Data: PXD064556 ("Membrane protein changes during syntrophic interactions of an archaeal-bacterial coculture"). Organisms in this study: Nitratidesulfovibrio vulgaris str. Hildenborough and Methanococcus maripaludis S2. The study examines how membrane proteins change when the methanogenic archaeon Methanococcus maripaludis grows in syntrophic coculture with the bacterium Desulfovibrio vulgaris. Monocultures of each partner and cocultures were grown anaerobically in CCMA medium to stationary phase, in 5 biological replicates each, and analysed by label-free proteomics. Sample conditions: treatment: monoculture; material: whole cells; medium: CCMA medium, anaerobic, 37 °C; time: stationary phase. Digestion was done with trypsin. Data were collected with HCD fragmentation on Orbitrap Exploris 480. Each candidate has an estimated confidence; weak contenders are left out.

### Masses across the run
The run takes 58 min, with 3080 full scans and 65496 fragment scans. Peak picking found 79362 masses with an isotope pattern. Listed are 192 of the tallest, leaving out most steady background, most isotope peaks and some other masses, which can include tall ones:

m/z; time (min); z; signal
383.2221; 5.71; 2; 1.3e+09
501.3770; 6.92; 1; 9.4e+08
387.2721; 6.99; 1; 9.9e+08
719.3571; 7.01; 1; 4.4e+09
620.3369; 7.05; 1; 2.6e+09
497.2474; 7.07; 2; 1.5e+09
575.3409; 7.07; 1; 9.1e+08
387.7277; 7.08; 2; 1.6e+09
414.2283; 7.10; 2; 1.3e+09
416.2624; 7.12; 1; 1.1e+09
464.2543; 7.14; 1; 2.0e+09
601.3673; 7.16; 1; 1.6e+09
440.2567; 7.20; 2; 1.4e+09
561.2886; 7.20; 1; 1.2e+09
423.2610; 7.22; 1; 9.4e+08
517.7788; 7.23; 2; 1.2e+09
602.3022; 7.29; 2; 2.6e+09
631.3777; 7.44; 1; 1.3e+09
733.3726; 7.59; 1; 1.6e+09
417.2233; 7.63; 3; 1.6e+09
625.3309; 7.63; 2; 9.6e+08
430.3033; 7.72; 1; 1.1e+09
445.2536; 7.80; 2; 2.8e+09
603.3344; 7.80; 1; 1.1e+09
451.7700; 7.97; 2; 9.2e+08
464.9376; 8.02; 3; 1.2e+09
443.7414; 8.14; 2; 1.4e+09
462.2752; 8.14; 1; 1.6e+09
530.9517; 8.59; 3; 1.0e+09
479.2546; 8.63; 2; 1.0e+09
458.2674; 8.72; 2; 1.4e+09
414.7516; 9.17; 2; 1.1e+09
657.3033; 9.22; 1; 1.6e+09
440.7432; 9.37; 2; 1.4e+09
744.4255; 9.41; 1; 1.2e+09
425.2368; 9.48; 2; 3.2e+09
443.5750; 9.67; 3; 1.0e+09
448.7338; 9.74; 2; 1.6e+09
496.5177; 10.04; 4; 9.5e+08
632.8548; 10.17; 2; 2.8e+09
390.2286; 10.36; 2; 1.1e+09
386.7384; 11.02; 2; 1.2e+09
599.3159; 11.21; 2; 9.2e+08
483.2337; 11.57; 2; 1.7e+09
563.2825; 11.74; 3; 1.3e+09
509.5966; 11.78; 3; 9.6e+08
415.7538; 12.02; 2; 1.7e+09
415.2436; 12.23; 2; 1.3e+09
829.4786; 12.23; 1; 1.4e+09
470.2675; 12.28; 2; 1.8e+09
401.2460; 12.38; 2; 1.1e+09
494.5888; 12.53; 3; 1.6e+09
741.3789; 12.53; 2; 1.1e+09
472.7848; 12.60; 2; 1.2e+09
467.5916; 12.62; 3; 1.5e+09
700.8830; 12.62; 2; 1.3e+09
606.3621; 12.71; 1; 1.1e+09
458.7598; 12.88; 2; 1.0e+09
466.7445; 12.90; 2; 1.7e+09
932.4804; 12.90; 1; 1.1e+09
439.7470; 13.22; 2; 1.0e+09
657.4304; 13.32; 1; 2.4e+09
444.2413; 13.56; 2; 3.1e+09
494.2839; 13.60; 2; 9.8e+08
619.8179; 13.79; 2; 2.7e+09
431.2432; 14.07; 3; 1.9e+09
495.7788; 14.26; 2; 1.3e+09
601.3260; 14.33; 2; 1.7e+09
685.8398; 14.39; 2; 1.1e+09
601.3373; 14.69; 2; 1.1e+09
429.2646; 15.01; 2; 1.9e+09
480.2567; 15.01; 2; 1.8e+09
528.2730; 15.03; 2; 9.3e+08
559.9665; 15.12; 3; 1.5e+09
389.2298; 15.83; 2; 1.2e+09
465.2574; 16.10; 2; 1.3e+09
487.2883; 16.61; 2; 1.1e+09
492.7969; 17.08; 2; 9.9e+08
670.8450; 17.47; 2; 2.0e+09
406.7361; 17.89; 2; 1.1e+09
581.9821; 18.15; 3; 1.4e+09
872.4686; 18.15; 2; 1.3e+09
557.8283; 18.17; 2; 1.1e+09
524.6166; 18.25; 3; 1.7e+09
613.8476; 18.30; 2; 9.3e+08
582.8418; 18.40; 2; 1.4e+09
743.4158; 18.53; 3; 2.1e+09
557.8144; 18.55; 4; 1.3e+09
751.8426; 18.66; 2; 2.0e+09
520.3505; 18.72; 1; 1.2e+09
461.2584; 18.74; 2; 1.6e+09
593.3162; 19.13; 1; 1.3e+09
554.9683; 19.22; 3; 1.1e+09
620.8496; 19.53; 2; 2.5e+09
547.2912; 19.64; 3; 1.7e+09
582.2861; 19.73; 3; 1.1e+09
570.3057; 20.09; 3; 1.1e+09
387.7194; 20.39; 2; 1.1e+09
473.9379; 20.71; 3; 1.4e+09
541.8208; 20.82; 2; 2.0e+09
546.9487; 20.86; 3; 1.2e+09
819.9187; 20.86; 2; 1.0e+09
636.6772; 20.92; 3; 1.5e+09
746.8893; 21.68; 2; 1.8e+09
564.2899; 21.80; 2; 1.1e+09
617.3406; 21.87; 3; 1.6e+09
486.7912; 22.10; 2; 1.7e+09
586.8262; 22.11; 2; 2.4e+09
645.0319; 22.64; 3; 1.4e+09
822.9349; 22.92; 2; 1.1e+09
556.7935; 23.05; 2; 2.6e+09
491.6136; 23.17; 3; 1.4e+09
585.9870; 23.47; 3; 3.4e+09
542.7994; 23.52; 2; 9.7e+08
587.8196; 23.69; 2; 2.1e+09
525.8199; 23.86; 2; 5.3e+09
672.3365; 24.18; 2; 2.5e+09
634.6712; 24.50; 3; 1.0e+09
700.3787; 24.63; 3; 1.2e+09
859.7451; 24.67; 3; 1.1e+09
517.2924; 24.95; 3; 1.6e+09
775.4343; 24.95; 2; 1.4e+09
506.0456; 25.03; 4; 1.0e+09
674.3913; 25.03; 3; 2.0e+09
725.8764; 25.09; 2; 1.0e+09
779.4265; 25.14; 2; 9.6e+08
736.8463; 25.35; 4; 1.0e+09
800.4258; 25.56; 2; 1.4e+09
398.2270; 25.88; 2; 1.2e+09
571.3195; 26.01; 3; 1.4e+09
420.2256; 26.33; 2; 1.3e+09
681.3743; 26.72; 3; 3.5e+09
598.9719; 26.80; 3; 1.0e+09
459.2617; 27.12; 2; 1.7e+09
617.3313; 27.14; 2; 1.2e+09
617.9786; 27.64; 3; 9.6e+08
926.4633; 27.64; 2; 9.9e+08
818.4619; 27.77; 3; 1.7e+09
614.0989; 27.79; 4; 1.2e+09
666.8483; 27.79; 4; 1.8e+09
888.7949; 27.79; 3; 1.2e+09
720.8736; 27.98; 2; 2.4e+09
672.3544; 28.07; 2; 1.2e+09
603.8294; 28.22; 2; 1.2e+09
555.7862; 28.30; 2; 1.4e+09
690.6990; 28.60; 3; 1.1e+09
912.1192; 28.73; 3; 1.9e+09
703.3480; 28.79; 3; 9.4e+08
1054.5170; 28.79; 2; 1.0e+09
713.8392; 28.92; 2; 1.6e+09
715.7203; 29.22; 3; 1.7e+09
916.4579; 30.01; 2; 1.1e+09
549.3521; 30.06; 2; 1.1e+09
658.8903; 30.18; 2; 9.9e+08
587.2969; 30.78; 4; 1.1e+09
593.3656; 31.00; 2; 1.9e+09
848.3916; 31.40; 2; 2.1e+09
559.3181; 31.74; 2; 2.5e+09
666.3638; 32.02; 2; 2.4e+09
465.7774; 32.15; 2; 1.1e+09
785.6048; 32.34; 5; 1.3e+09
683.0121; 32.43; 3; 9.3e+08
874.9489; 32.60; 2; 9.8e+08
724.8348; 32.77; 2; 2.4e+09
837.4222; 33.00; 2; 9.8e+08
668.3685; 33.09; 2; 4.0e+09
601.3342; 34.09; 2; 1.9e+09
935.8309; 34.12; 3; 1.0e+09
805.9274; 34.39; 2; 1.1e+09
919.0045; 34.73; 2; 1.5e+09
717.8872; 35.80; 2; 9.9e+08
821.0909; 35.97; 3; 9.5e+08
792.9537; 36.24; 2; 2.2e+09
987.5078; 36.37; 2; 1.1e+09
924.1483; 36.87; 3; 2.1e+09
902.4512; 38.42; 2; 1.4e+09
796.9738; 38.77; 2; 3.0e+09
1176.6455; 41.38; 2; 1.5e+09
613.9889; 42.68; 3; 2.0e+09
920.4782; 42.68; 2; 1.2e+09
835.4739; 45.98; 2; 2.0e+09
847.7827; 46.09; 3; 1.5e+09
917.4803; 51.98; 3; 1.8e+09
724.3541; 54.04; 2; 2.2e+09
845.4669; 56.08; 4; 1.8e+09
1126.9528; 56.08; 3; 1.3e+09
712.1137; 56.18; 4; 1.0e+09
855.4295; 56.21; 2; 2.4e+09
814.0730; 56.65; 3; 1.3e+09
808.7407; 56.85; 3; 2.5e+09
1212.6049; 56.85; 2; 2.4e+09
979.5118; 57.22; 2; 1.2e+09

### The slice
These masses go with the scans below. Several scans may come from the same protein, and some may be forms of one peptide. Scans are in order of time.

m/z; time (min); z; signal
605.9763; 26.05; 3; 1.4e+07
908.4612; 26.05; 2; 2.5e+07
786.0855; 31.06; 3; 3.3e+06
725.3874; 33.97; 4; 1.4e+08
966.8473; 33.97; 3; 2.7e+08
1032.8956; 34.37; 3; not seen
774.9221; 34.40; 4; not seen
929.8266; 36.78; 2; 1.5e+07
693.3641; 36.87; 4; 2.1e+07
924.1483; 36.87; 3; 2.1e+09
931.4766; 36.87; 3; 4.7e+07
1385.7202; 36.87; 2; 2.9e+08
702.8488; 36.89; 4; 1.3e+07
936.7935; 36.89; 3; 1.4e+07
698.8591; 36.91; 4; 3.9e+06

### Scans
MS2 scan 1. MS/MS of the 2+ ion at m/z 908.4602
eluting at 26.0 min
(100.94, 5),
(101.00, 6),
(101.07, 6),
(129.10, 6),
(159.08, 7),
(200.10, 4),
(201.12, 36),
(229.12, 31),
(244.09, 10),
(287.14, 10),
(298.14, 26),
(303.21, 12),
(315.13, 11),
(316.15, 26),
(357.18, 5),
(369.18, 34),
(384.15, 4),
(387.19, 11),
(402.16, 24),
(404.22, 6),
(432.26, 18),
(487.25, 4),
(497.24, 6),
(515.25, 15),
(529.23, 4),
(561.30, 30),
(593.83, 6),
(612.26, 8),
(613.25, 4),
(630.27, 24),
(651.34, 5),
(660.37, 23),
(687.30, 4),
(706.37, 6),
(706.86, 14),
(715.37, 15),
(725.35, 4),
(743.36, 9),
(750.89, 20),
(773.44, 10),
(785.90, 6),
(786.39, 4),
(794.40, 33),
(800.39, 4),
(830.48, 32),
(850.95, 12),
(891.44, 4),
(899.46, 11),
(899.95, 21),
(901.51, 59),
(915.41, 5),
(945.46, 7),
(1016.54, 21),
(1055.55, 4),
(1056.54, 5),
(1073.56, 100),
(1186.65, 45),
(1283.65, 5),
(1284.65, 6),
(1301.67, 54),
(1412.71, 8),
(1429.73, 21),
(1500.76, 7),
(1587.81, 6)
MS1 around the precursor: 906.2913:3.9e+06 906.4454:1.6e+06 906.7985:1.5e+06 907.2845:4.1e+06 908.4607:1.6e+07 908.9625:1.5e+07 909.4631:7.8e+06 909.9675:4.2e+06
Match: DLSAQDLGDAGLVEERK
Confidence in the match: 0.99
Source protein: a variant or close relative of Thermosome subunit (groL, A0A2L1CBG1)
Annotation: 303.21 y2, 432.26 y3, 561.30 y4, 660.37 y5, 830.48 y7, 901.51 y8, 1016.54 y9, 1073.56 y10, 1186.65 y11, 593.83 y11++, 1301.67 y12, 651.34 y12++, 1429.73 y13, 715.37 y13++, 1500.76 y14, 750.89 y14++, 1587.81 y15, 794.40 y15++, 850.95 y16++, 229.12 b2, 316.15 b3, 387.19 b4, 515.25 b5, 630.27 b6, 743.36 b7, 800.39 b8, 915.41 b9, 129.10 y1-H2O, 1055.55 y10-H2O, 1056.54 y10-NH3, 1283.65 y12-H2O, 1284.65 y12-NH3, 1412.71 y13-NH3, 706.37 y13-H2O++, 706.86 y13-NH3++, 298.14 b3-H2O, 369.18 b4-H2O, 497.24 b5-H2O, 612.26 b6-H2O, 725.35 b7-H2O, 201.12 a2, 487.25 a5, 899.46 precursor-H2O++, 899.95 precursor-NH3++, 159.08 internal SA, 200.10 internal AQ, 244.09 internal QD, 287.14 internal SAQ, 315.13 internal AQD, 357.18 internal QDL, 402.16 internal SAQD, 101.07 Q immonium

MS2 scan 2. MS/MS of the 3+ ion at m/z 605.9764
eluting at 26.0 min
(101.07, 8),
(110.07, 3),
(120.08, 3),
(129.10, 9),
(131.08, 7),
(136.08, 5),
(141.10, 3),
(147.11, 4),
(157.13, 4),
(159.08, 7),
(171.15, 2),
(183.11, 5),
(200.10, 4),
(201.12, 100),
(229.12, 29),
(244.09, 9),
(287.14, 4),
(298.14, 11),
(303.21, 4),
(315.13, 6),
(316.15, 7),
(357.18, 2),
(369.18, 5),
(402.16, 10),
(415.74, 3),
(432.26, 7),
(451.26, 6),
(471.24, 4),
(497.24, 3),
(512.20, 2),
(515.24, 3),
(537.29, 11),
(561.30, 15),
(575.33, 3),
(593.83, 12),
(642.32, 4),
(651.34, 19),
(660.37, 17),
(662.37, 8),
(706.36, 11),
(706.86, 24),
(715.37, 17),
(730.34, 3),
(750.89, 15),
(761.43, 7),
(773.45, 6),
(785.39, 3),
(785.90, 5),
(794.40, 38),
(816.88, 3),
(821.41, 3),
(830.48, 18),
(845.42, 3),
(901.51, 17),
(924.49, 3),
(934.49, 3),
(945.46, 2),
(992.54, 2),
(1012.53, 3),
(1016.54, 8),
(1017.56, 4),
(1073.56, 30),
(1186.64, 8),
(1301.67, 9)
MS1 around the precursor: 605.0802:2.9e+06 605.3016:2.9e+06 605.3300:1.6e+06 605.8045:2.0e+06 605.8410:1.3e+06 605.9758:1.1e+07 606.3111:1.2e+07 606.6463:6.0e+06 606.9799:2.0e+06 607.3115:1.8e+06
Same neutral mass as scan 1, at another charge and at about the same time. Shared peaks include that scan's y10, y11, y11++, y12, y12++, y13++, y14++ and y15++.
Match: DLSAQDLGDAGLVEERK
Confidence in the match: 0.99
Source protein: a variant or close relative of Thermosome subunit (groL, A0A2L1CBG1)
Annotation: 147.11 y1, 303.21 y2, 432.26 y3, 561.30 y4, 660.37 y5, 773.45 y6, 830.48 y7, 415.74 y7++, 901.51 y8, 451.26 y8++, 1016.54 y9, 1073.56 y10, 537.29 y10++, 1186.64 y11, 593.83 y11++, 1301.67 y12, 651.34 y12++, 715.37 y13++, 750.89 y14++, 794.40 y15++, 229.12 b2, 316.15 b3, 515.24 b5, 129.10 y1-H2O, 706.36 y13-H2O++, 706.86 y13-NH3++, 785.39 y15-H2O++, 785.90 y15-NH3++, 298.14 b3-H2O, 369.18 b4-H2O, 497.24 b5-H2O, 201.12 a2, 131.08 internal SA-CO, 159.08 internal SA, 244.09 internal QD, 315.13 internal AQD, 357.18 internal QDL, 402.16 internal SAQD, 101.07 Q immonium
Probably co-isolated: AGASYVSPFVGR [z=2] - 200.10 b3, 287.14 b4, 575.33 y5, 662.37 y6, 761.43 y7, 924.49 y8

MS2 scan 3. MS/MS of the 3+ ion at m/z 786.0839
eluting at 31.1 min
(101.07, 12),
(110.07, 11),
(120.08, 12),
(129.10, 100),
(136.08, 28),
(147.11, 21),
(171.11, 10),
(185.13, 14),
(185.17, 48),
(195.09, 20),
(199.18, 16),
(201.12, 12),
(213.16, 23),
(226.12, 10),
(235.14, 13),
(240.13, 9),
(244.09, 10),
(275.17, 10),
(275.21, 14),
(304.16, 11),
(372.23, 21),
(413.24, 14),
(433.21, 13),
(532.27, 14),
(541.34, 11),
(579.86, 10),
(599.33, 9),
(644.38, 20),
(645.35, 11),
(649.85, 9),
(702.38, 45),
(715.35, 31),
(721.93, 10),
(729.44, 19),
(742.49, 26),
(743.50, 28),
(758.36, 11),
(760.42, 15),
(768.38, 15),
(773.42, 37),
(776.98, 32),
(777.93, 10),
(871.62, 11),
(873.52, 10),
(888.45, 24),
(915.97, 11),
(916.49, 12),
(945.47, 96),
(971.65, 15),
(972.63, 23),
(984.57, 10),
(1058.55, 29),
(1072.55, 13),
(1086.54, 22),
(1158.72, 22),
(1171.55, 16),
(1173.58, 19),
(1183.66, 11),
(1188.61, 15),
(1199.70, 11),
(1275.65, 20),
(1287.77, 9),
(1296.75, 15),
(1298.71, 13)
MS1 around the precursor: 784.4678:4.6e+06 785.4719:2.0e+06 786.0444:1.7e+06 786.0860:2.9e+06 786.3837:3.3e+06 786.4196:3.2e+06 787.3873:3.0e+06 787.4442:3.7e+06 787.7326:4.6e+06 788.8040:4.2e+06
Match: VITNIKDLSAQDLGDAGLVEER
Confidence in the match: 0.99
Source protein: a variant or close relative of Thermosome subunit (groL, A0A2L1CBG1)
Annotation: 304.16 y2, 433.21 y3, 532.27 y4, 645.35 y5, 702.38 y6, 773.42 y7, 888.45 y8, 945.47 y9, 1058.55 y10, 1173.58 y11, 1072.55 y20++, 213.16 b2, 541.34 b5, 984.57 b9, 1183.66 b11, 1298.71 b12, 649.85 b12++, 185.17 a2, 244.09 internal GDA, 101.07 Q immonium

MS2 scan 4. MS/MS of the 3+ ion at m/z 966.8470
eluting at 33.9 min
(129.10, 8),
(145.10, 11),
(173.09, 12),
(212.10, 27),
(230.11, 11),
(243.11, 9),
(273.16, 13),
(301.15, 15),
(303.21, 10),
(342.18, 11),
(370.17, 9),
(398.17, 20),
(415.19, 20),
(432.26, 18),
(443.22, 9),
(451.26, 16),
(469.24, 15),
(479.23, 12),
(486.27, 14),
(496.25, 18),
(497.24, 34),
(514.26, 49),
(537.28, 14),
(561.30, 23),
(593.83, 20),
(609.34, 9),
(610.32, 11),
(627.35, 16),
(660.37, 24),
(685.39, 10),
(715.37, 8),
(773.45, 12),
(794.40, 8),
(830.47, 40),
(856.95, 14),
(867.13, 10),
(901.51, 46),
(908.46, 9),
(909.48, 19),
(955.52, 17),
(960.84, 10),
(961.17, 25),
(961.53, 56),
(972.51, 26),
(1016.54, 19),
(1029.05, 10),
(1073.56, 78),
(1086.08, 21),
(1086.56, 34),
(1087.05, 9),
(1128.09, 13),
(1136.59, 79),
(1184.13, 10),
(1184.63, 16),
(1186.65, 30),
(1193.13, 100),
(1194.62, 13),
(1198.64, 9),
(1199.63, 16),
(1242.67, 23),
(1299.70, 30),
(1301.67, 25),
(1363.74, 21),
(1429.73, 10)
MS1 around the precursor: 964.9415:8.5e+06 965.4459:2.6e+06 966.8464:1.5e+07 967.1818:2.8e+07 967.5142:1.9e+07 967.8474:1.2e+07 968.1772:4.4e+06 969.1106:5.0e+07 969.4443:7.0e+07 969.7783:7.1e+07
Relative to scan 2, the neutral mass is about 1082.61 Da heavier. The peaks in common include scan 2's y9, y10, y10++, y11, y11++, y12, y13++ and y15++.
Match: ATGANVITNIKDLSAQDLGDAGLVEERK
Confidence in the match: 0.99
Source protein: a variant or close relative of Thermosome subunit (groL, A0A2L1CBG1)
Annotation: 303.21 y2, 432.26 y3, 561.30 y4, 660.37 y5, 773.45 y6, 830.47 y7, 901.51 y8, 451.26 y8++, 1016.54 y9, 1073.56 y10, 537.28 y10++, 1186.65 y11, 593.83 y11++, 1301.67 y12, 1429.73 y13, 715.37 y13++, 794.40 y15++, 908.46 y17++, 972.51 y18++, 1029.05 y19++, 1086.08 y20++, 1136.59 y21++, 1193.13 y22++, 1242.67 y23++, 1299.70 y24++, 909.48 y26+++, 173.09 b2, 230.11 b3, 301.15 b4, 415.19 b5, 514.26 b6, 627.35 b7, 955.52 b10, 1198.64 b12, 856.95 b17++, 129.10 y1-H2O, 1128.09 y21-NH3++, 1184.13 y22-H2O++, 1184.63 y22-NH3++, 212.10 b3-H2O, 398.17 b5-NH3, 496.25 b6-H2O, 497.24 b6-NH3, 609.34 b7-H2O, 610.32 b7-NH3, 145.10 a2, 273.16 a4, 486.27 a6, 960.84 precursor-H2O+++, 961.17 precursor-NH3+++, 243.11 internal GAN, 342.18 internal GANV

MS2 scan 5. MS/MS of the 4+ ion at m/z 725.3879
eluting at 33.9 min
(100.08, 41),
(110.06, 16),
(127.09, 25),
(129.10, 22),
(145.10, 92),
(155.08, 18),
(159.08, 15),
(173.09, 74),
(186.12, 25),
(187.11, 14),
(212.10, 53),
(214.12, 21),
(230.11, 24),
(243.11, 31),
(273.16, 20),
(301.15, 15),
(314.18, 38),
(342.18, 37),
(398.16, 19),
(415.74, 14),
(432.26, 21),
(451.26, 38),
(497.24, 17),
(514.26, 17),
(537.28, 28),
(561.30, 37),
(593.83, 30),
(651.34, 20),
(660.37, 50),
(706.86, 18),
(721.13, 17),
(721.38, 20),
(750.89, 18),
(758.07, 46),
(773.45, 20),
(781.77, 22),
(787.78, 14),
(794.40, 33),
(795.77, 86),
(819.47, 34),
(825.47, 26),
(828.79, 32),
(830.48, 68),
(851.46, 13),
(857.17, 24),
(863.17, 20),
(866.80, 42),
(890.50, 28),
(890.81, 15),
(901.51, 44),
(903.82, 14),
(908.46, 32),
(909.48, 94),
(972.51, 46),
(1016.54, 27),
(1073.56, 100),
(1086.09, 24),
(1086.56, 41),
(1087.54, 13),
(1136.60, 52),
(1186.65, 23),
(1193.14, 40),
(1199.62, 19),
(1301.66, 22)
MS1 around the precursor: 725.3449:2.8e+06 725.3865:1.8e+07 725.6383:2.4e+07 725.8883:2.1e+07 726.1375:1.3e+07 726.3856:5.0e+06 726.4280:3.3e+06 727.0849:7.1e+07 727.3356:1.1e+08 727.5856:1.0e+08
Same neutral mass as scan 4, in a different charge state and at about the same time. Shared peaks include that scan's y12, y15++, y17++, y18++, y20++, y21++, y22++ and y26+++.
Match: ATGANVITNIKDLSAQDLGDAGLVEERK
Confidence in the match: 0.99
Source protein: a variant or close relative of Thermosome subunit (groL, A0A2L1CBG1)
Annotation: 432.26 y3, 561.30 y4, 660.37 y5, 773.45 y6, 830.48 y7, 415.74 y7++, 901.51 y8, 451.26 y8++, 1016.54 y9, 1073.56 y10, 537.28 y10++, 1186.65 y11, 593.83 y11++, 1301.66 y12, 651.34 y12++, 750.89 y14++, 794.40 y15++, 908.46 y17++, 972.51 y18++, 1086.09 y20++, 1136.60 y21++, 758.07 y21+++, 1193.14 y22++, 795.77 y22+++, 828.79 y23+++, 866.80 y24+++, 909.48 y26+++, 173.09 b2, 230.11 b3, 301.15 b4, 514.26 b6, 129.10 y1-H2O, 706.86 y13-NH3++, 155.08 b2-H2O, 212.10 b3-H2O, 398.16 b5-NH3, 497.24 b6-NH3, 145.10 a2, 273.16 a4, 721.13 precursor-NH3++++, 159.08 internal TG, 186.12 internal NV-CO, 214.12 internal NV, 243.11 internal GAN, 342.18 internal GANV, 721.38 precursor-NH3++++ isotope

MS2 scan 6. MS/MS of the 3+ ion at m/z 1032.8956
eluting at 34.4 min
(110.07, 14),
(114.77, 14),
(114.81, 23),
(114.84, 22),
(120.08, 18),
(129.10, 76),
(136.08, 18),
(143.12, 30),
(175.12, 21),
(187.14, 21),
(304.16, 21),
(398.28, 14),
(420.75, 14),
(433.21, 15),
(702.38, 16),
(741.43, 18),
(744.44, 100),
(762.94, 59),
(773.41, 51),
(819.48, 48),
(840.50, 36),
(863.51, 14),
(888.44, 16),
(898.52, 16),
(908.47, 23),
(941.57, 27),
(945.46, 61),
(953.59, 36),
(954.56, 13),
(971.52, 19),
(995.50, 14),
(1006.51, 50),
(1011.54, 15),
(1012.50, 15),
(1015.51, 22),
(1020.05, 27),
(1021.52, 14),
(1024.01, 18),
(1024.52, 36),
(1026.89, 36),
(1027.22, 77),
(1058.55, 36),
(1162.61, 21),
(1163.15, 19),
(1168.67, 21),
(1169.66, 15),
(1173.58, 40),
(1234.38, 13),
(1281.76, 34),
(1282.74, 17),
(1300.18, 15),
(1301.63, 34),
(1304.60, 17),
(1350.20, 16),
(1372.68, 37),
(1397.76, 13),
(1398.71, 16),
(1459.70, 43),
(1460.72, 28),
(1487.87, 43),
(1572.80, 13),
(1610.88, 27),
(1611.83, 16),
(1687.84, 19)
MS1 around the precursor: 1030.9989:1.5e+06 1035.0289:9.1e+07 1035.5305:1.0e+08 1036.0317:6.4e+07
Relative to scan 3, this peptide measures about 740.44 Da heavier. Shared peaks include that scan's y2, y3, y6, y7, y8, y9, y10 and y11. Shifted by that mass, divided by the ion's charge: scan 3's b2 to 953.59 (b10 here), b5 to 1281.76 (b13 here), b12++ to 1020.05 (b20++ here).
Match: LAK[Methyl]ATGANVITNIKDLSAQDLGDAGLVEER
Confidence in the match: 0.85
Source protein: a variant or close relative of Thermosome subunit (groL, A0A2L1CBG1)
Annotation: 175.12 y1, 304.16 y2, 433.21 y3, 702.38 y6, 773.41 y7, 888.44 y8, 945.46 y9, 1058.55 y10, 1173.58 y11, 1301.63 y12, 1372.68 y13, 1459.70 y14, 1572.80 y15, 1687.84 y16, 908.47 y17++, 1350.20 y26++, 971.52 y28+++, 398.28 b4, 741.43 b8, 840.50 b9, 420.75 b9++, 953.59 b10, 1168.67 b12, 1281.76 b13, 762.94 b15++, 819.48 b16++, 898.52 b18++, 1020.05 b20++, 1162.61 b23++, 1011.54 b20-NH3++, 1026.89 precursor-H2O+++, 1027.22 precursor-NH3+++

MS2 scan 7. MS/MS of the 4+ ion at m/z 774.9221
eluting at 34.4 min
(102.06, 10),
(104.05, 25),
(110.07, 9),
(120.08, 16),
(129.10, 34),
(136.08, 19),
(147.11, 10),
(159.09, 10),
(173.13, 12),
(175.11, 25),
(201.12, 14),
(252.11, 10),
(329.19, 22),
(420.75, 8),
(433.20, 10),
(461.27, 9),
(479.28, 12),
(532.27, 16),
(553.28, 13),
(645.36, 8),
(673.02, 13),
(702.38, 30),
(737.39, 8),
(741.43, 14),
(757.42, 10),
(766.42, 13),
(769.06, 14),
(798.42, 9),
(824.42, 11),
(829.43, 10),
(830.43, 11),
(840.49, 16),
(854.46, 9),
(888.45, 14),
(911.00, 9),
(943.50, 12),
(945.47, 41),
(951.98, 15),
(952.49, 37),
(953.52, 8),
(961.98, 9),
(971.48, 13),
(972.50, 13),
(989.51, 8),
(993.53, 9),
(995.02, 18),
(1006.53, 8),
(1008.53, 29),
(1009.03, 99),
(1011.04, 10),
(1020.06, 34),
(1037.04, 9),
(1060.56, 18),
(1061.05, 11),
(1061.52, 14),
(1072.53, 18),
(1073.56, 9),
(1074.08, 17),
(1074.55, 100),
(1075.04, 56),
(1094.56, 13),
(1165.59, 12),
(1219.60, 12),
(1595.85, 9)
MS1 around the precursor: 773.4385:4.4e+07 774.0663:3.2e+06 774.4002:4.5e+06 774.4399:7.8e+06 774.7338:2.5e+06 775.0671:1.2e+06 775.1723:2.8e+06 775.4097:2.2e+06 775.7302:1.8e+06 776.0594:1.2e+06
Match: LAK[Methyl]ATGANVITNIKDLSAQDLGDAGLVEER
Confidence in the match: 0.35
Source protein: a variant or close relative of Thermosome subunit (groL, A0A2L1CBG1), if the peptide is right
Annotation: 433.20 y3, 532.27 y4, 645.36 y5, 702.38 y6, 888.45 y8, 945.47 y9, 1072.53 y20++, 741.43 b8, 840.49 b9, 420.75 b9++, 1020.06 b20++, 102.06 E immonium

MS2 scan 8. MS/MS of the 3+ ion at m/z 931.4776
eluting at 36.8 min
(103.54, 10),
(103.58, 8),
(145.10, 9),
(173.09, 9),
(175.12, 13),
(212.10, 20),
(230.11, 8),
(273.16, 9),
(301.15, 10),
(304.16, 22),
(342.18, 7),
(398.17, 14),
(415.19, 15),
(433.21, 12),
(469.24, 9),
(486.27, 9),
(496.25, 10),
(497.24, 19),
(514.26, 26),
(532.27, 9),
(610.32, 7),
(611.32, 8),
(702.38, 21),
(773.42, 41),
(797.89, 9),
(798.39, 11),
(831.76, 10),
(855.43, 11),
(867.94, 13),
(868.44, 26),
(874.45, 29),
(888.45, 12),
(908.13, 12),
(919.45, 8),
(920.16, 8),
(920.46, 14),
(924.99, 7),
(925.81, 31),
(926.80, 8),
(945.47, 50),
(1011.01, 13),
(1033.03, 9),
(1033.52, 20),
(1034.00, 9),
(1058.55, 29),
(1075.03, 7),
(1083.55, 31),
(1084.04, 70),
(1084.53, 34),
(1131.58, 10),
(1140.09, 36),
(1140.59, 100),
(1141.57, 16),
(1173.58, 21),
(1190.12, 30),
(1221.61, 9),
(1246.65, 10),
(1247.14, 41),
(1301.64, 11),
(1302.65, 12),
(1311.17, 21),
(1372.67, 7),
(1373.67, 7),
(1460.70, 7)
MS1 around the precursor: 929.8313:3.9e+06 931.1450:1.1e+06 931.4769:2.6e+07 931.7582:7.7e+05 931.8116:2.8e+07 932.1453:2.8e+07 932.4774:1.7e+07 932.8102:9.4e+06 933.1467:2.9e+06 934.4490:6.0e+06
Relative to scan 4, the neutral mass is about 106.11 Da lighter. The peaks in common include that scan's b2, b3, b4, b5 and b6. Moved by the same mass, divided by the ion's charge: that scan's y18++ to 919.45 (y17++ here), y24++ to 1246.65 (y23++ here).
Match: ATGANVITNIKDLSAQDLGDAGLVEER with a sodium ion in place of a proton (+21.982 Da); the site is not settled
Confidence in the match: 0.90
Source protein: a variant or close relative of Thermosome subunit (groL, A0A2L1CBG1)
Annotation: 175.12 y1, 304.16 y2, 433.21 y3, 532.27 y4, 702.38 y6, 773.42 y7, 888.45 y8, 945.47 y9, 1058.55 y10, 1173.58 y11, 1301.64 y12, 1372.67 y13, 919.45 y17++, 1246.65 y23++, 173.09 b2, 230.11 b3, 301.15 b4, 415.19 b5, 514.26 b6, 867.94 b17++, 1075.03 y20-NH3++, 212.10 b3-H2O, 398.17 b5-NH3, 496.25 b6-H2O, 497.24 b6-NH3, 610.32 b7-NH3, 145.10 a2, 273.16 a4, 486.27 a6, 925.81 precursor-NH3+++, 342.18 internal GANV, 868.44 b17++ isotope, 1302.65 y12 isotope, 1373.67 y13 isotope

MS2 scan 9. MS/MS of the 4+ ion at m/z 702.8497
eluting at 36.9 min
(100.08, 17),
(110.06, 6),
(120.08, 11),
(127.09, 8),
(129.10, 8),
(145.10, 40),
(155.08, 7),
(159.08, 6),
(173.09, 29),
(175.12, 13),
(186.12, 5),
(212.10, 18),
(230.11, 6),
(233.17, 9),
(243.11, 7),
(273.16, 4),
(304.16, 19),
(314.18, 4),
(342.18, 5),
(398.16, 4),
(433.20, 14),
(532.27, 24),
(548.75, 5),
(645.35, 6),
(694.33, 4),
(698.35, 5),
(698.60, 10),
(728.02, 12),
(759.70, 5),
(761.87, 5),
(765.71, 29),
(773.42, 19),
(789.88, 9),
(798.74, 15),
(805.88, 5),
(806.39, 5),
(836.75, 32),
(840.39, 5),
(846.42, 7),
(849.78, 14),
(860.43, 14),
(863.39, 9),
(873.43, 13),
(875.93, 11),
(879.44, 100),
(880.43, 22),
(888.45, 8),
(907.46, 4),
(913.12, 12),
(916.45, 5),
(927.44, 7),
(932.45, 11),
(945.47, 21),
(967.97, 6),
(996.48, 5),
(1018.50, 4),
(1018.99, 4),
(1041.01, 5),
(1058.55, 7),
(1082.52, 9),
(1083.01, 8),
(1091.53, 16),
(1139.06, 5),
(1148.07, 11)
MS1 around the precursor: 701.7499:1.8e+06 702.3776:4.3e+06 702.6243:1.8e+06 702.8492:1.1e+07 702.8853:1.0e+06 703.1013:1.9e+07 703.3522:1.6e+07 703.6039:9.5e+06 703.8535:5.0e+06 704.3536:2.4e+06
Against scan 8, this peptide measures about 15.96 Da heavier. The peaks in common include scan 8's y1, y2, y3, y4, y7, y8, y9 and y10. Moved by the same mass, divided by the ion's charge: that scan's b17++ to 875.93, y17++ to 927.44.
Match: ATGANVITNIKDLSAQDLGDAGLVEER, carrying a calcium ion in place of two protons (+37.947 Da) at an undetermined site
Confidence in the match: 0.90
Source protein: a variant or close relative of Thermosome subunit (groL, A0A2L1CBG1)
Annotation: 175.12 y1, 304.16 y2, 433.20 y3, 532.27 y4, 645.35 y5, 773.42 y7, 888.45 y8, 945.47 y9, 1058.55 y10, 863.39 y16++, 927.44 y17++, 1041.01 y19++, 694.33 y19+++, 1091.53 y20++, 728.02 y20+++, 1148.07 y21++, 765.71 y21+++, 798.74 y22+++, 836.75 y23+++, 860.43 y24+++, 879.44 y25+++, 913.12 y26+++, 173.09 b2, 230.11 b3, 875.93 b17++, 932.45 b18++, 1082.52 b22++, 1139.06 b23++, 314.18 y5-H2O++, 1083.01 y20-NH3++, 155.08 b2-H2O, 212.10 b3-H2O, 398.16 b5-NH3, 145.10 a2, 698.35 precursor-H2O++++, 698.60 precursor-NH3++++, 159.08 internal TG, 243.11 internal GAN, 342.18 internal GANV

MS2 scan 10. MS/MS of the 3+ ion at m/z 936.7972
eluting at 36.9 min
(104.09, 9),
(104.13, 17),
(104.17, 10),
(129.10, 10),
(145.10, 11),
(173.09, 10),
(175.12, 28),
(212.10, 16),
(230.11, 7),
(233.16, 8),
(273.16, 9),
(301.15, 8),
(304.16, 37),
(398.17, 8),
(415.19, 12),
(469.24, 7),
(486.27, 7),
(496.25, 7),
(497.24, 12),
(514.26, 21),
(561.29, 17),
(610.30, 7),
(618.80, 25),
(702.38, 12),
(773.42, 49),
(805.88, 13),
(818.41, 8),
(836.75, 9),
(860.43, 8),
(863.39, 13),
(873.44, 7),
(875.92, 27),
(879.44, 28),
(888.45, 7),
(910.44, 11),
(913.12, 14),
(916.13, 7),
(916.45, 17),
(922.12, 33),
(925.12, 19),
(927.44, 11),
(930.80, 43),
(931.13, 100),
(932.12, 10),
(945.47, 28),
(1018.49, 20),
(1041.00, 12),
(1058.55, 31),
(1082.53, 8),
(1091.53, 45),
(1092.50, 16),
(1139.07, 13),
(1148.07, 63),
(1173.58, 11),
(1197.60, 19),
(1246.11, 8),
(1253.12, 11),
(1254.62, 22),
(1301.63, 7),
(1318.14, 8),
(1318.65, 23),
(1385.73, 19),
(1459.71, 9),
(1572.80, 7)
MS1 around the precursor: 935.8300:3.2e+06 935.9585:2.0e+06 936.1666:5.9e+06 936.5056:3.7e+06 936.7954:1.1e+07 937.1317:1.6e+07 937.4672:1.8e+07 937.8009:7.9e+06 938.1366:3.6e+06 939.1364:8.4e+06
Same neutral mass as scan 9, in a different charge state and at about the same time. The peaks in common include that scan's y16++, y17++, y19++, y20++, y21++, y24+++, y25+++ and y26+++.
Match: ATGANVITNIKDLSAQDLGDAGLVEER with a calcium ion in place of two protons (+37.947 Da) (unlocalised)
Confidence in the match: 0.90
Source protein: a variant or close relative of Thermosome subunit (groL, A0A2L1CBG1)
Annotation: 175.12 y1, 304.16 y2, 702.38 y6, 773.42 y7, 888.45 y8, 945.47 y9, 1058.55 y10, 1173.58 y11, 1301.63 y12, 1459.71 y14, 1572.80 y15, 863.39 y16++, 927.44 y17++, 1041.00 y19++, 1091.53 y20++, 1148.07 y21++, 1197.60 y22++, 1254.62 y23++, 860.43 y24+++, 1318.65 y25++, 879.44 y25+++, 913.12 y26+++, 173.09 b2, 230.11 b3, 301.15 b4, 415.19 b5, 514.26 b6, 618.80 b12++, 818.41 b16++, 875.92 b17++, 1018.49 b20++, 1082.53 b22++, 1139.07 b23++, 1253.12 b25++, 1246.11 y23-NH3++, 212.10 b3-H2O, 398.17 b5-NH3, 496.25 b6-H2O, 497.24 b6-NH3, 145.10 a2, 273.16 a4, 486.27 a6, 930.80 precursor-H2O+++, 931.13 precursor-NH3+++

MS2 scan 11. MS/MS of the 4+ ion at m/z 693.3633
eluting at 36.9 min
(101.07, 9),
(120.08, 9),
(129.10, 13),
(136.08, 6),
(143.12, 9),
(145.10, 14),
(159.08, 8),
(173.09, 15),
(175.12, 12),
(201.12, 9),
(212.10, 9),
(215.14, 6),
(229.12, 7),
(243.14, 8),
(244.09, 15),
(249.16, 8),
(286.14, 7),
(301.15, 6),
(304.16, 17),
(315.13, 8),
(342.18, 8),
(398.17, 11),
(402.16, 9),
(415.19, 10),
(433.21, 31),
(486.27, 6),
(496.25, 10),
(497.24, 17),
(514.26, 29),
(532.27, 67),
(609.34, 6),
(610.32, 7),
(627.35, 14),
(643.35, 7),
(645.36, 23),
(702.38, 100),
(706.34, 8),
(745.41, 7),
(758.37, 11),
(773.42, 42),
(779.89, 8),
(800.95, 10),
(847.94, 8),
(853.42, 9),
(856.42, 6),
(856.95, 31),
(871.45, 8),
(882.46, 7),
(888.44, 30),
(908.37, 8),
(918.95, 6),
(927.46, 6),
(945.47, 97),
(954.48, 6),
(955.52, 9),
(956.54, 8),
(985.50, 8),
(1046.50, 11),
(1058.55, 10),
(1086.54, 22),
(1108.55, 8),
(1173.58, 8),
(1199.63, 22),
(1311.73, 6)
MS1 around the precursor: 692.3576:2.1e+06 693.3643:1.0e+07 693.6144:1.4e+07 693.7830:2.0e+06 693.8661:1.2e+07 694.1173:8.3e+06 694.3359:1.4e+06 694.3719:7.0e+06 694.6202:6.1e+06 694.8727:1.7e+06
Against scan 8, the neutral mass is about 21.99 Da lighter. Recurring here: that scan's y3, y4, y6, y7, y8, y9, y10 and y11. Moved by the same mass, divided by the ion's charge: scan 8's b17++ to 856.95.
Match: ATGANVITNIKDLSAQDLGDAGLVEER
Confidence in the match: 0.99
Source protein: a variant or close relative of Thermosome subunit (groL, A0A2L1CBG1)
Annotation: 175.12 y1, 304.16 y2, 433.21 y3, 532.27 y4, 645.36 y5, 702.38 y6, 773.42 y7, 888.44 y8, 945.47 y9, 1058.55 y10, 1173.58 y11, 173.09 b2, 301.15 b4, 415.19 b5, 514.26 b6, 627.35 b7, 955.52 b10, 1311.73 b13, 856.95 b17++, 927.46 y9-H2O, 212.10 b3-H2O, 398.17 b5-NH3, 496.25 b6-H2O, 497.24 b6-NH3, 609.34 b7-H2O, 610.32 b7-NH3, 847.94 b17-H2O++, 145.10 a2, 486.27 a6, 159.08 internal TG, 201.12 internal LS, 215.14 internal IT, 229.12 internal DL, 244.09 internal QD, 286.14 internal DLG, 315.13 internal AQD, 342.18 internal GANV, 402.16 internal SAQD, 101.07 Q immonium

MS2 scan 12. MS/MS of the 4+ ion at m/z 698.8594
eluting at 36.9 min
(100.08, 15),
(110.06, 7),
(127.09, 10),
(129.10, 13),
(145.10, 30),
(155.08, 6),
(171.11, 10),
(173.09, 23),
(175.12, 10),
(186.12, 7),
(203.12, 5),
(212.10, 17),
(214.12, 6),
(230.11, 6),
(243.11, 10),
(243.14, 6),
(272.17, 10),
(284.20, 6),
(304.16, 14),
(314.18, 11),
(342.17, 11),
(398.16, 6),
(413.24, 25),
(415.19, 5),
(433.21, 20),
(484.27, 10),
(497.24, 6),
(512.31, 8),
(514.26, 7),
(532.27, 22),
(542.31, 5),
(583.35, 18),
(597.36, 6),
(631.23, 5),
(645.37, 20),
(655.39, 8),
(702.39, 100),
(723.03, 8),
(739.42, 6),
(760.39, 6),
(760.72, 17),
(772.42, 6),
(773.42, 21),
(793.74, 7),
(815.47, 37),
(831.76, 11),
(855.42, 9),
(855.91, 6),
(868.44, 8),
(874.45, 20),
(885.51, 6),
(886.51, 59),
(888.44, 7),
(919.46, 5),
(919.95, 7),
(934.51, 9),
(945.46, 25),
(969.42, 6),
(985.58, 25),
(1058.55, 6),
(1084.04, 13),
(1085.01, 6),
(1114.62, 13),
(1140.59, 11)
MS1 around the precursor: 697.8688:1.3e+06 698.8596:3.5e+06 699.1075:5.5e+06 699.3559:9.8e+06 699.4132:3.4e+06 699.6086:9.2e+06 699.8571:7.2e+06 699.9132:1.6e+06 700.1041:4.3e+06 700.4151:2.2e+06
The same neutral mass as scan 8, in a different charge state and at about the same time. The peaks in common include scan 8's y2, y3, y4, y7, y8, y9, y10 and y17++.
Match: ATGANVITNIKDLSAQDLGDAGLVEER + a sodium ion in place of a proton (+21.982 Da) (site open)
Confidence in the match: 0.90
Source protein: a variant or close relative of Thermosome subunit (groL, A0A2L1CBG1)
Annotation: 175.12 y1, 304.16 y2, 433.21 y3, 532.27 y4, 773.42 y7, 888.44 y8, 945.46 y9, 1058.55 y10, 919.46 y17++, 760.39 y21+++, 173.09 b2, 230.11 b3, 514.26 b6, 542.31 b11++, 314.18 y5-H2O++, 155.08 b2-H2O, 212.10 b3-H2O, 497.24 b6-NH3, 145.10 a2, 171.11 internal LG, 186.12 internal NV-CO, 214.12 internal NV, 243.11 internal GAN, 919.95 y17++ isotope

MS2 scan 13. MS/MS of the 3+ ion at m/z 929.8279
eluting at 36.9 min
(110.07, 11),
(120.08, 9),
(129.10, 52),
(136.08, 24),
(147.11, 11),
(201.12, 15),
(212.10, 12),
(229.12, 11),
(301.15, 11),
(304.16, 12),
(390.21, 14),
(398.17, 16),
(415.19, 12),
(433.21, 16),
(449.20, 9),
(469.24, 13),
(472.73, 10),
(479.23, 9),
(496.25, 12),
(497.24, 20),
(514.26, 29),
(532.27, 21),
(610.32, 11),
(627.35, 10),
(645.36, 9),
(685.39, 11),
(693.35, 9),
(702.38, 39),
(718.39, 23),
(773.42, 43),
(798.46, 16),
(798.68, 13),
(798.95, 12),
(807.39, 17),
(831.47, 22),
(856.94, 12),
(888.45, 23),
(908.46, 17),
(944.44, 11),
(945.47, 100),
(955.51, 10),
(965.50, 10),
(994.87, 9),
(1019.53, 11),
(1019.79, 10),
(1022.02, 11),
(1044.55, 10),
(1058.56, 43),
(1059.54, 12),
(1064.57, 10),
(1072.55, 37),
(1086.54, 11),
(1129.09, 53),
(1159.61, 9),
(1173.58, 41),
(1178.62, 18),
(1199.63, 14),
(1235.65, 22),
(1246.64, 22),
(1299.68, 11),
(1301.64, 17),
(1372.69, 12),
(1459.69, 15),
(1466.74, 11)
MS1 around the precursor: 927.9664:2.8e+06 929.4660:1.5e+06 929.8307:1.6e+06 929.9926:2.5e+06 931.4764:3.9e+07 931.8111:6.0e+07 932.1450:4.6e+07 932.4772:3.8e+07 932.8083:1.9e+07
Match: ATGANVITNIKDLSAQDLGEAGLVEER isolated at M+3
Confidence in the match: 0.85
Source protein: a variant or close relative of Thermosome subunit (groL, A0A2L1CBG1)
Annotation: 304.16 y2, 433.21 y3, 532.27 y4, 645.36 y5, 702.38 y6, 773.42 y7, 1072.55 y10, 301.15 b4, 415.19 b5, 514.26 b6, 627.35 b7, 856.94 b17++, 212.10 b3-H2O, 398.17 b5-NH3, 496.25 b6-H2O, 497.24 b6-NH3, 610.32 b7-NH3

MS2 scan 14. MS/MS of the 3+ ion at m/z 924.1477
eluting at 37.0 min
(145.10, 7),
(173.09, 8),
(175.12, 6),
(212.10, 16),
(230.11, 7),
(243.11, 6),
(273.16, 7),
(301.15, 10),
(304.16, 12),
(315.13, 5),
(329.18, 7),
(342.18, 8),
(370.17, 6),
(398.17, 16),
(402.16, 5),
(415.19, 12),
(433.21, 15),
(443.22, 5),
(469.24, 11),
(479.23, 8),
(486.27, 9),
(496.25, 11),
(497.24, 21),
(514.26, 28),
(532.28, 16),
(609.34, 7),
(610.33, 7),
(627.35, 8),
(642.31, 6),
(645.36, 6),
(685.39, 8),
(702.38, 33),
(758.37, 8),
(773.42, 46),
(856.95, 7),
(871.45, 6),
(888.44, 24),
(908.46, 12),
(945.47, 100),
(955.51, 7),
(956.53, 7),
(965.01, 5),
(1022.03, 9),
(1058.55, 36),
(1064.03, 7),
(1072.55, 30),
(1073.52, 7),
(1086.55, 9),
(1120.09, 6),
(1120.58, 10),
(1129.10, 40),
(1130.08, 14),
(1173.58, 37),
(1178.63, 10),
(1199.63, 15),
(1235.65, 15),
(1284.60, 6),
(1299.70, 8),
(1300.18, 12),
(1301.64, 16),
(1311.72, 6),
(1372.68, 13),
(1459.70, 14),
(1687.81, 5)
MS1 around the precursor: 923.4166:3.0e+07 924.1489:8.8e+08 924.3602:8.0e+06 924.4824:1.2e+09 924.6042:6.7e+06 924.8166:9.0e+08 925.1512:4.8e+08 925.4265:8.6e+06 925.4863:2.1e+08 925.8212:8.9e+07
Same neutral mass as scan 11, in a different charge state and at about the same time. Shared peaks include scan 11's y4, y5, y6, y7, y8, y9, y10 and y11.
Match: ATGANVITNIKDLSAQDLGDAGLVEER
Confidence in the match: 0.99
Source protein: a variant or close relative of Thermosome subunit (groL, A0A2L1CBG1)
Annotation: 175.12 y1, 304.16 y2, 433.21 y3, 532.28 y4, 645.36 y5, 702.38 y6, 773.42 y7, 888.44 y8, 945.47 y9, 1058.55 y10, 1173.58 y11, 1301.64 y12, 1372.68 y13, 1459.70 y14, 1687.81 y16, 908.46 y17++, 965.01 y18++, 1022.03 y19++, 1072.55 y20++, 1129.10 y21++, 1178.63 y22++, 1235.65 y23++, 173.09 b2, 230.11 b3, 301.15 b4, 415.19 b5, 514.26 b6, 627.35 b7, 955.51 b10, 1311.72 b13, 856.95 b17++, 1120.09 b23++, 1284.60 y12-NH3, 1064.03 y20-NH3++, 1120.58 y21-NH3++, 212.10 b3-H2O, 398.17 b5-NH3, 496.25 b6-H2O, 497.24 b6-NH3, 609.34 b7-H2O, 610.33 b7-NH3, 145.10 a2, 273.16 a4, 486.27 a6, 243.11 internal GAN, 315.13 internal AQD, 329.18 internal ITN, 342.18 internal GANV, 402.16 internal SAQD

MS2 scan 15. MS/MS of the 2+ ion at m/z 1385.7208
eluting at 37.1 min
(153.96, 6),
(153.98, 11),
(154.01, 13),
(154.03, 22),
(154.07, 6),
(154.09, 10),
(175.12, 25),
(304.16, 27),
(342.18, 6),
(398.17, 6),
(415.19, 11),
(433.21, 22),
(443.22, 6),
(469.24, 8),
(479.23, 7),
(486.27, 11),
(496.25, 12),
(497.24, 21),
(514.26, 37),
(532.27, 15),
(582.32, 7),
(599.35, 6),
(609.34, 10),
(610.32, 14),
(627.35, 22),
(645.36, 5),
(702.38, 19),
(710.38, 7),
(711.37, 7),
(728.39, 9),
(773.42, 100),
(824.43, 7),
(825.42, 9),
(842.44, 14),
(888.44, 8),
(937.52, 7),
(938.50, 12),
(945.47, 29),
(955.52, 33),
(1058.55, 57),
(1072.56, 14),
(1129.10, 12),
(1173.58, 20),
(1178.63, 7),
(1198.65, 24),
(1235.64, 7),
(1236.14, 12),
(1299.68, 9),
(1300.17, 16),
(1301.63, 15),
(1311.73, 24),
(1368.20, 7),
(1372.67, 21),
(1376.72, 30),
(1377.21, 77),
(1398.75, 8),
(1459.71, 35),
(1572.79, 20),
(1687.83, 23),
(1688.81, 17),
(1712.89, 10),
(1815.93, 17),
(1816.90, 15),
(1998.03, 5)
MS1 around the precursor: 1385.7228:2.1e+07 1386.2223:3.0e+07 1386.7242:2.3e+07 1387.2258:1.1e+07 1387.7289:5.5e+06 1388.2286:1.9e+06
Same neutral mass as scan 11, in a different charge state and at about the same time. Shared peaks include that scan's y4, y5, y6, y7, y8, y9, y10 and y11.
Match: ATGANVITNIKDLSAQDLGDAGLVEER
Confidence in the match: 0.99
Source protein: a variant or close relative of Thermosome subunit (groL, A0A2L1CBG1)
Annotation: 175.12 y1, 304.16 y2, 433.21 y3, 532.27 y4, 645.36 y5, 702.38 y6, 773.42 y7, 888.44 y8, 945.47 y9, 1058.55 y10, 1173.58 y11, 1301.63 y12, 1372.67 y13, 1459.71 y14, 1572.79 y15, 1687.83 y16, 1815.93 y17, 1072.56 y20++, 1129.10 y21++, 1178.63 y22++, 1235.64 y23++, 1299.68 y25++, 415.19 b5, 514.26 b6, 627.35 b7, 728.39 b8, 842.44 b9, 955.52 b10, 1198.65 b12, 1311.73 b13, 1398.75 b14, 1712.89 b17, 1998.03 b20, 398.17 b5-NH3, 496.25 b6-H2O, 497.24 b6-NH3, 609.34 b7-H2O, 610.32 b7-NH3, 710.38 b8-H2O, 711.37 b8-NH3, 824.43 b9-H2O, 825.42 b9-NH3, 937.52 b10-H2O, 938.50 b10-NH3, 486.27 a6, 599.35 a7, 1376.72 precursor-H2O++, 1377.21 precursor-NH3++, 342.18 internal GANV, 1236.14 y23++ isotope, 1300.17 y25++ isotope

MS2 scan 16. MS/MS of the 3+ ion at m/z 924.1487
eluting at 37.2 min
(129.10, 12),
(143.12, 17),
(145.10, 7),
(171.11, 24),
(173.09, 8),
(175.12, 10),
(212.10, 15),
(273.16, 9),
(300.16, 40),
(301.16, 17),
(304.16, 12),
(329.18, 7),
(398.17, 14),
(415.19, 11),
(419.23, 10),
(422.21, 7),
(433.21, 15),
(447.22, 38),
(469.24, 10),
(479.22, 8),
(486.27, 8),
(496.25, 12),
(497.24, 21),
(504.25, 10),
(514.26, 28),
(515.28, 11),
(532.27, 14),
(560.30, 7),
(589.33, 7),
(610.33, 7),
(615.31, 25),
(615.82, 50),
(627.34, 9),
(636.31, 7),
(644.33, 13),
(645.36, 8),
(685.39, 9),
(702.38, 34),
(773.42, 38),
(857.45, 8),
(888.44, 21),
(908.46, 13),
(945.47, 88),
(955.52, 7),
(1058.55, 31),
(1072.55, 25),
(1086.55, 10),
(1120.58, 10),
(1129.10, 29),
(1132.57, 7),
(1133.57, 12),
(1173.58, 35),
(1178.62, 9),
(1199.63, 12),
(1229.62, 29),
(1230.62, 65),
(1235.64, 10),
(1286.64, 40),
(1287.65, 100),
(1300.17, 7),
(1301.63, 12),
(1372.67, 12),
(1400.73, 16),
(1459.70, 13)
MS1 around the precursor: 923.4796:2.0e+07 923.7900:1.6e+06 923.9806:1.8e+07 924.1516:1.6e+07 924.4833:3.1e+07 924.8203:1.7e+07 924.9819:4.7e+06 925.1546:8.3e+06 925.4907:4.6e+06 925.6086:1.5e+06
Same neutral mass as scan 11, at another charge and at about the same time. Shared peaks include scan 11's y4, y5, y6, y7, y8, y9, y10 and y11.
Match: ATGANVITNIKDLSAQDLGDAGLVEER
Confidence in the match: 0.99
Source protein: a variant or close relative of Thermosome subunit (groL, A0A2L1CBG1)
Annotation: 175.12 y1, 304.16 y2, 433.21 y3, 532.27 y4, 645.36 y5, 702.38 y6, 773.42 y7, 888.44 y8, 945.47 y9, 1058.55 y10, 1173.58 y11, 1301.63 y12, 1372.67 y13, 1459.70 y14, 908.46 y17++, 1072.55 y20++, 1129.10 y21++, 1178.62 y22++, 1235.64 y23++, 173.09 b2, 415.19 b5, 514.26 b6, 627.34 b7, 955.52 b10, 1120.58 y21-NH3++, 212.10 b3-H2O, 398.17 b5-NH3, 496.25 b6-H2O, 497.24 b6-NH3, 610.33 b7-NH3, 145.10 a2, 486.27 a6, 329.18 internal ITN
Probably co-isolated: GIEFIGPPTNAIDVMGSK [z=2] - 171.11 b2, 300.16 b3, 422.21 y4, 447.22 b4, 636.31 y6, 1132.57 y11, 1229.62 y12, 1286.64 y13

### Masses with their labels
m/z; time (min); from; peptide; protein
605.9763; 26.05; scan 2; DLSAQDLGDAGLVEERK; a variant or close relative of groL
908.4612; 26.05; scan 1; DLSAQDLGDAGLVEERK; a variant or close relative of groL
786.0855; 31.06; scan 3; VITNIKDLSAQDLGDAGLVEER; a variant or close relative of groL
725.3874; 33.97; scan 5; ATGANVITNIKDLSAQDLGDAGLVEERK; a variant or close relative of groL
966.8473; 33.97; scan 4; ATGANVITNIKDLSAQDLGDAGLVEERK; a variant or close relative of groL
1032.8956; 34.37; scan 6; LAK[Methyl]ATGANVITNIKDLSAQDLGDAGLVEER; a variant or close relative of groL
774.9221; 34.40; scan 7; LAK[Methyl]ATGANVITNIKDLSAQDLGDAGLVEER (only a guess); a variant or close relative of groL, if the peptide is right
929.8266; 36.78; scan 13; ATGANVITNIKDLSAQDLGEAGLVEER isolated at M+3; a variant or close relative of groL
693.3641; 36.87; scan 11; ATGANVITNIKDLSAQDLGDAGLVEER; a variant or close relative of groL
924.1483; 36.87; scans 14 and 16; ATGANVITNIKDLSAQDLGDAGLVEER; a variant or close relative of groL
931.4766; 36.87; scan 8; ATGANVITNIKDLSAQDLGDAGLVEER plus a sodium ion in place of a proton (+21.982 Da), site not determined; a variant or close relative of groL
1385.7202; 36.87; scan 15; ATGANVITNIKDLSAQDLGDAGLVEER; a variant or close relative of groL
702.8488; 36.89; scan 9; ATGANVITNIKDLSAQDLGDAGLVEER, carrying a calcium ion in place of two protons (+37.947 Da) at an undetermined site; a variant or close relative of groL
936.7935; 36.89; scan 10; ATGANVITNIKDLSAQDLGDAGLVEER plus a calcium ion in place of two protons (+37.947 Da), site not determined; a variant or close relative of groL
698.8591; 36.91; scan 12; ATGANVITNIKDLSAQDLGDAGLVEER plus a sodium ion in place of a proton (+21.982 Da), site not determined; a variant or close relative of groL

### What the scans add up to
- Scans 1, 2, 3, 4, 5, 6, 8, 9, 10, 11, 12, 13, 14, 15 and 16: 6 peptides of Thermosome subunit (groL, A0A2L1CBG1) or of its close relatives. Scan 7 may belong here too.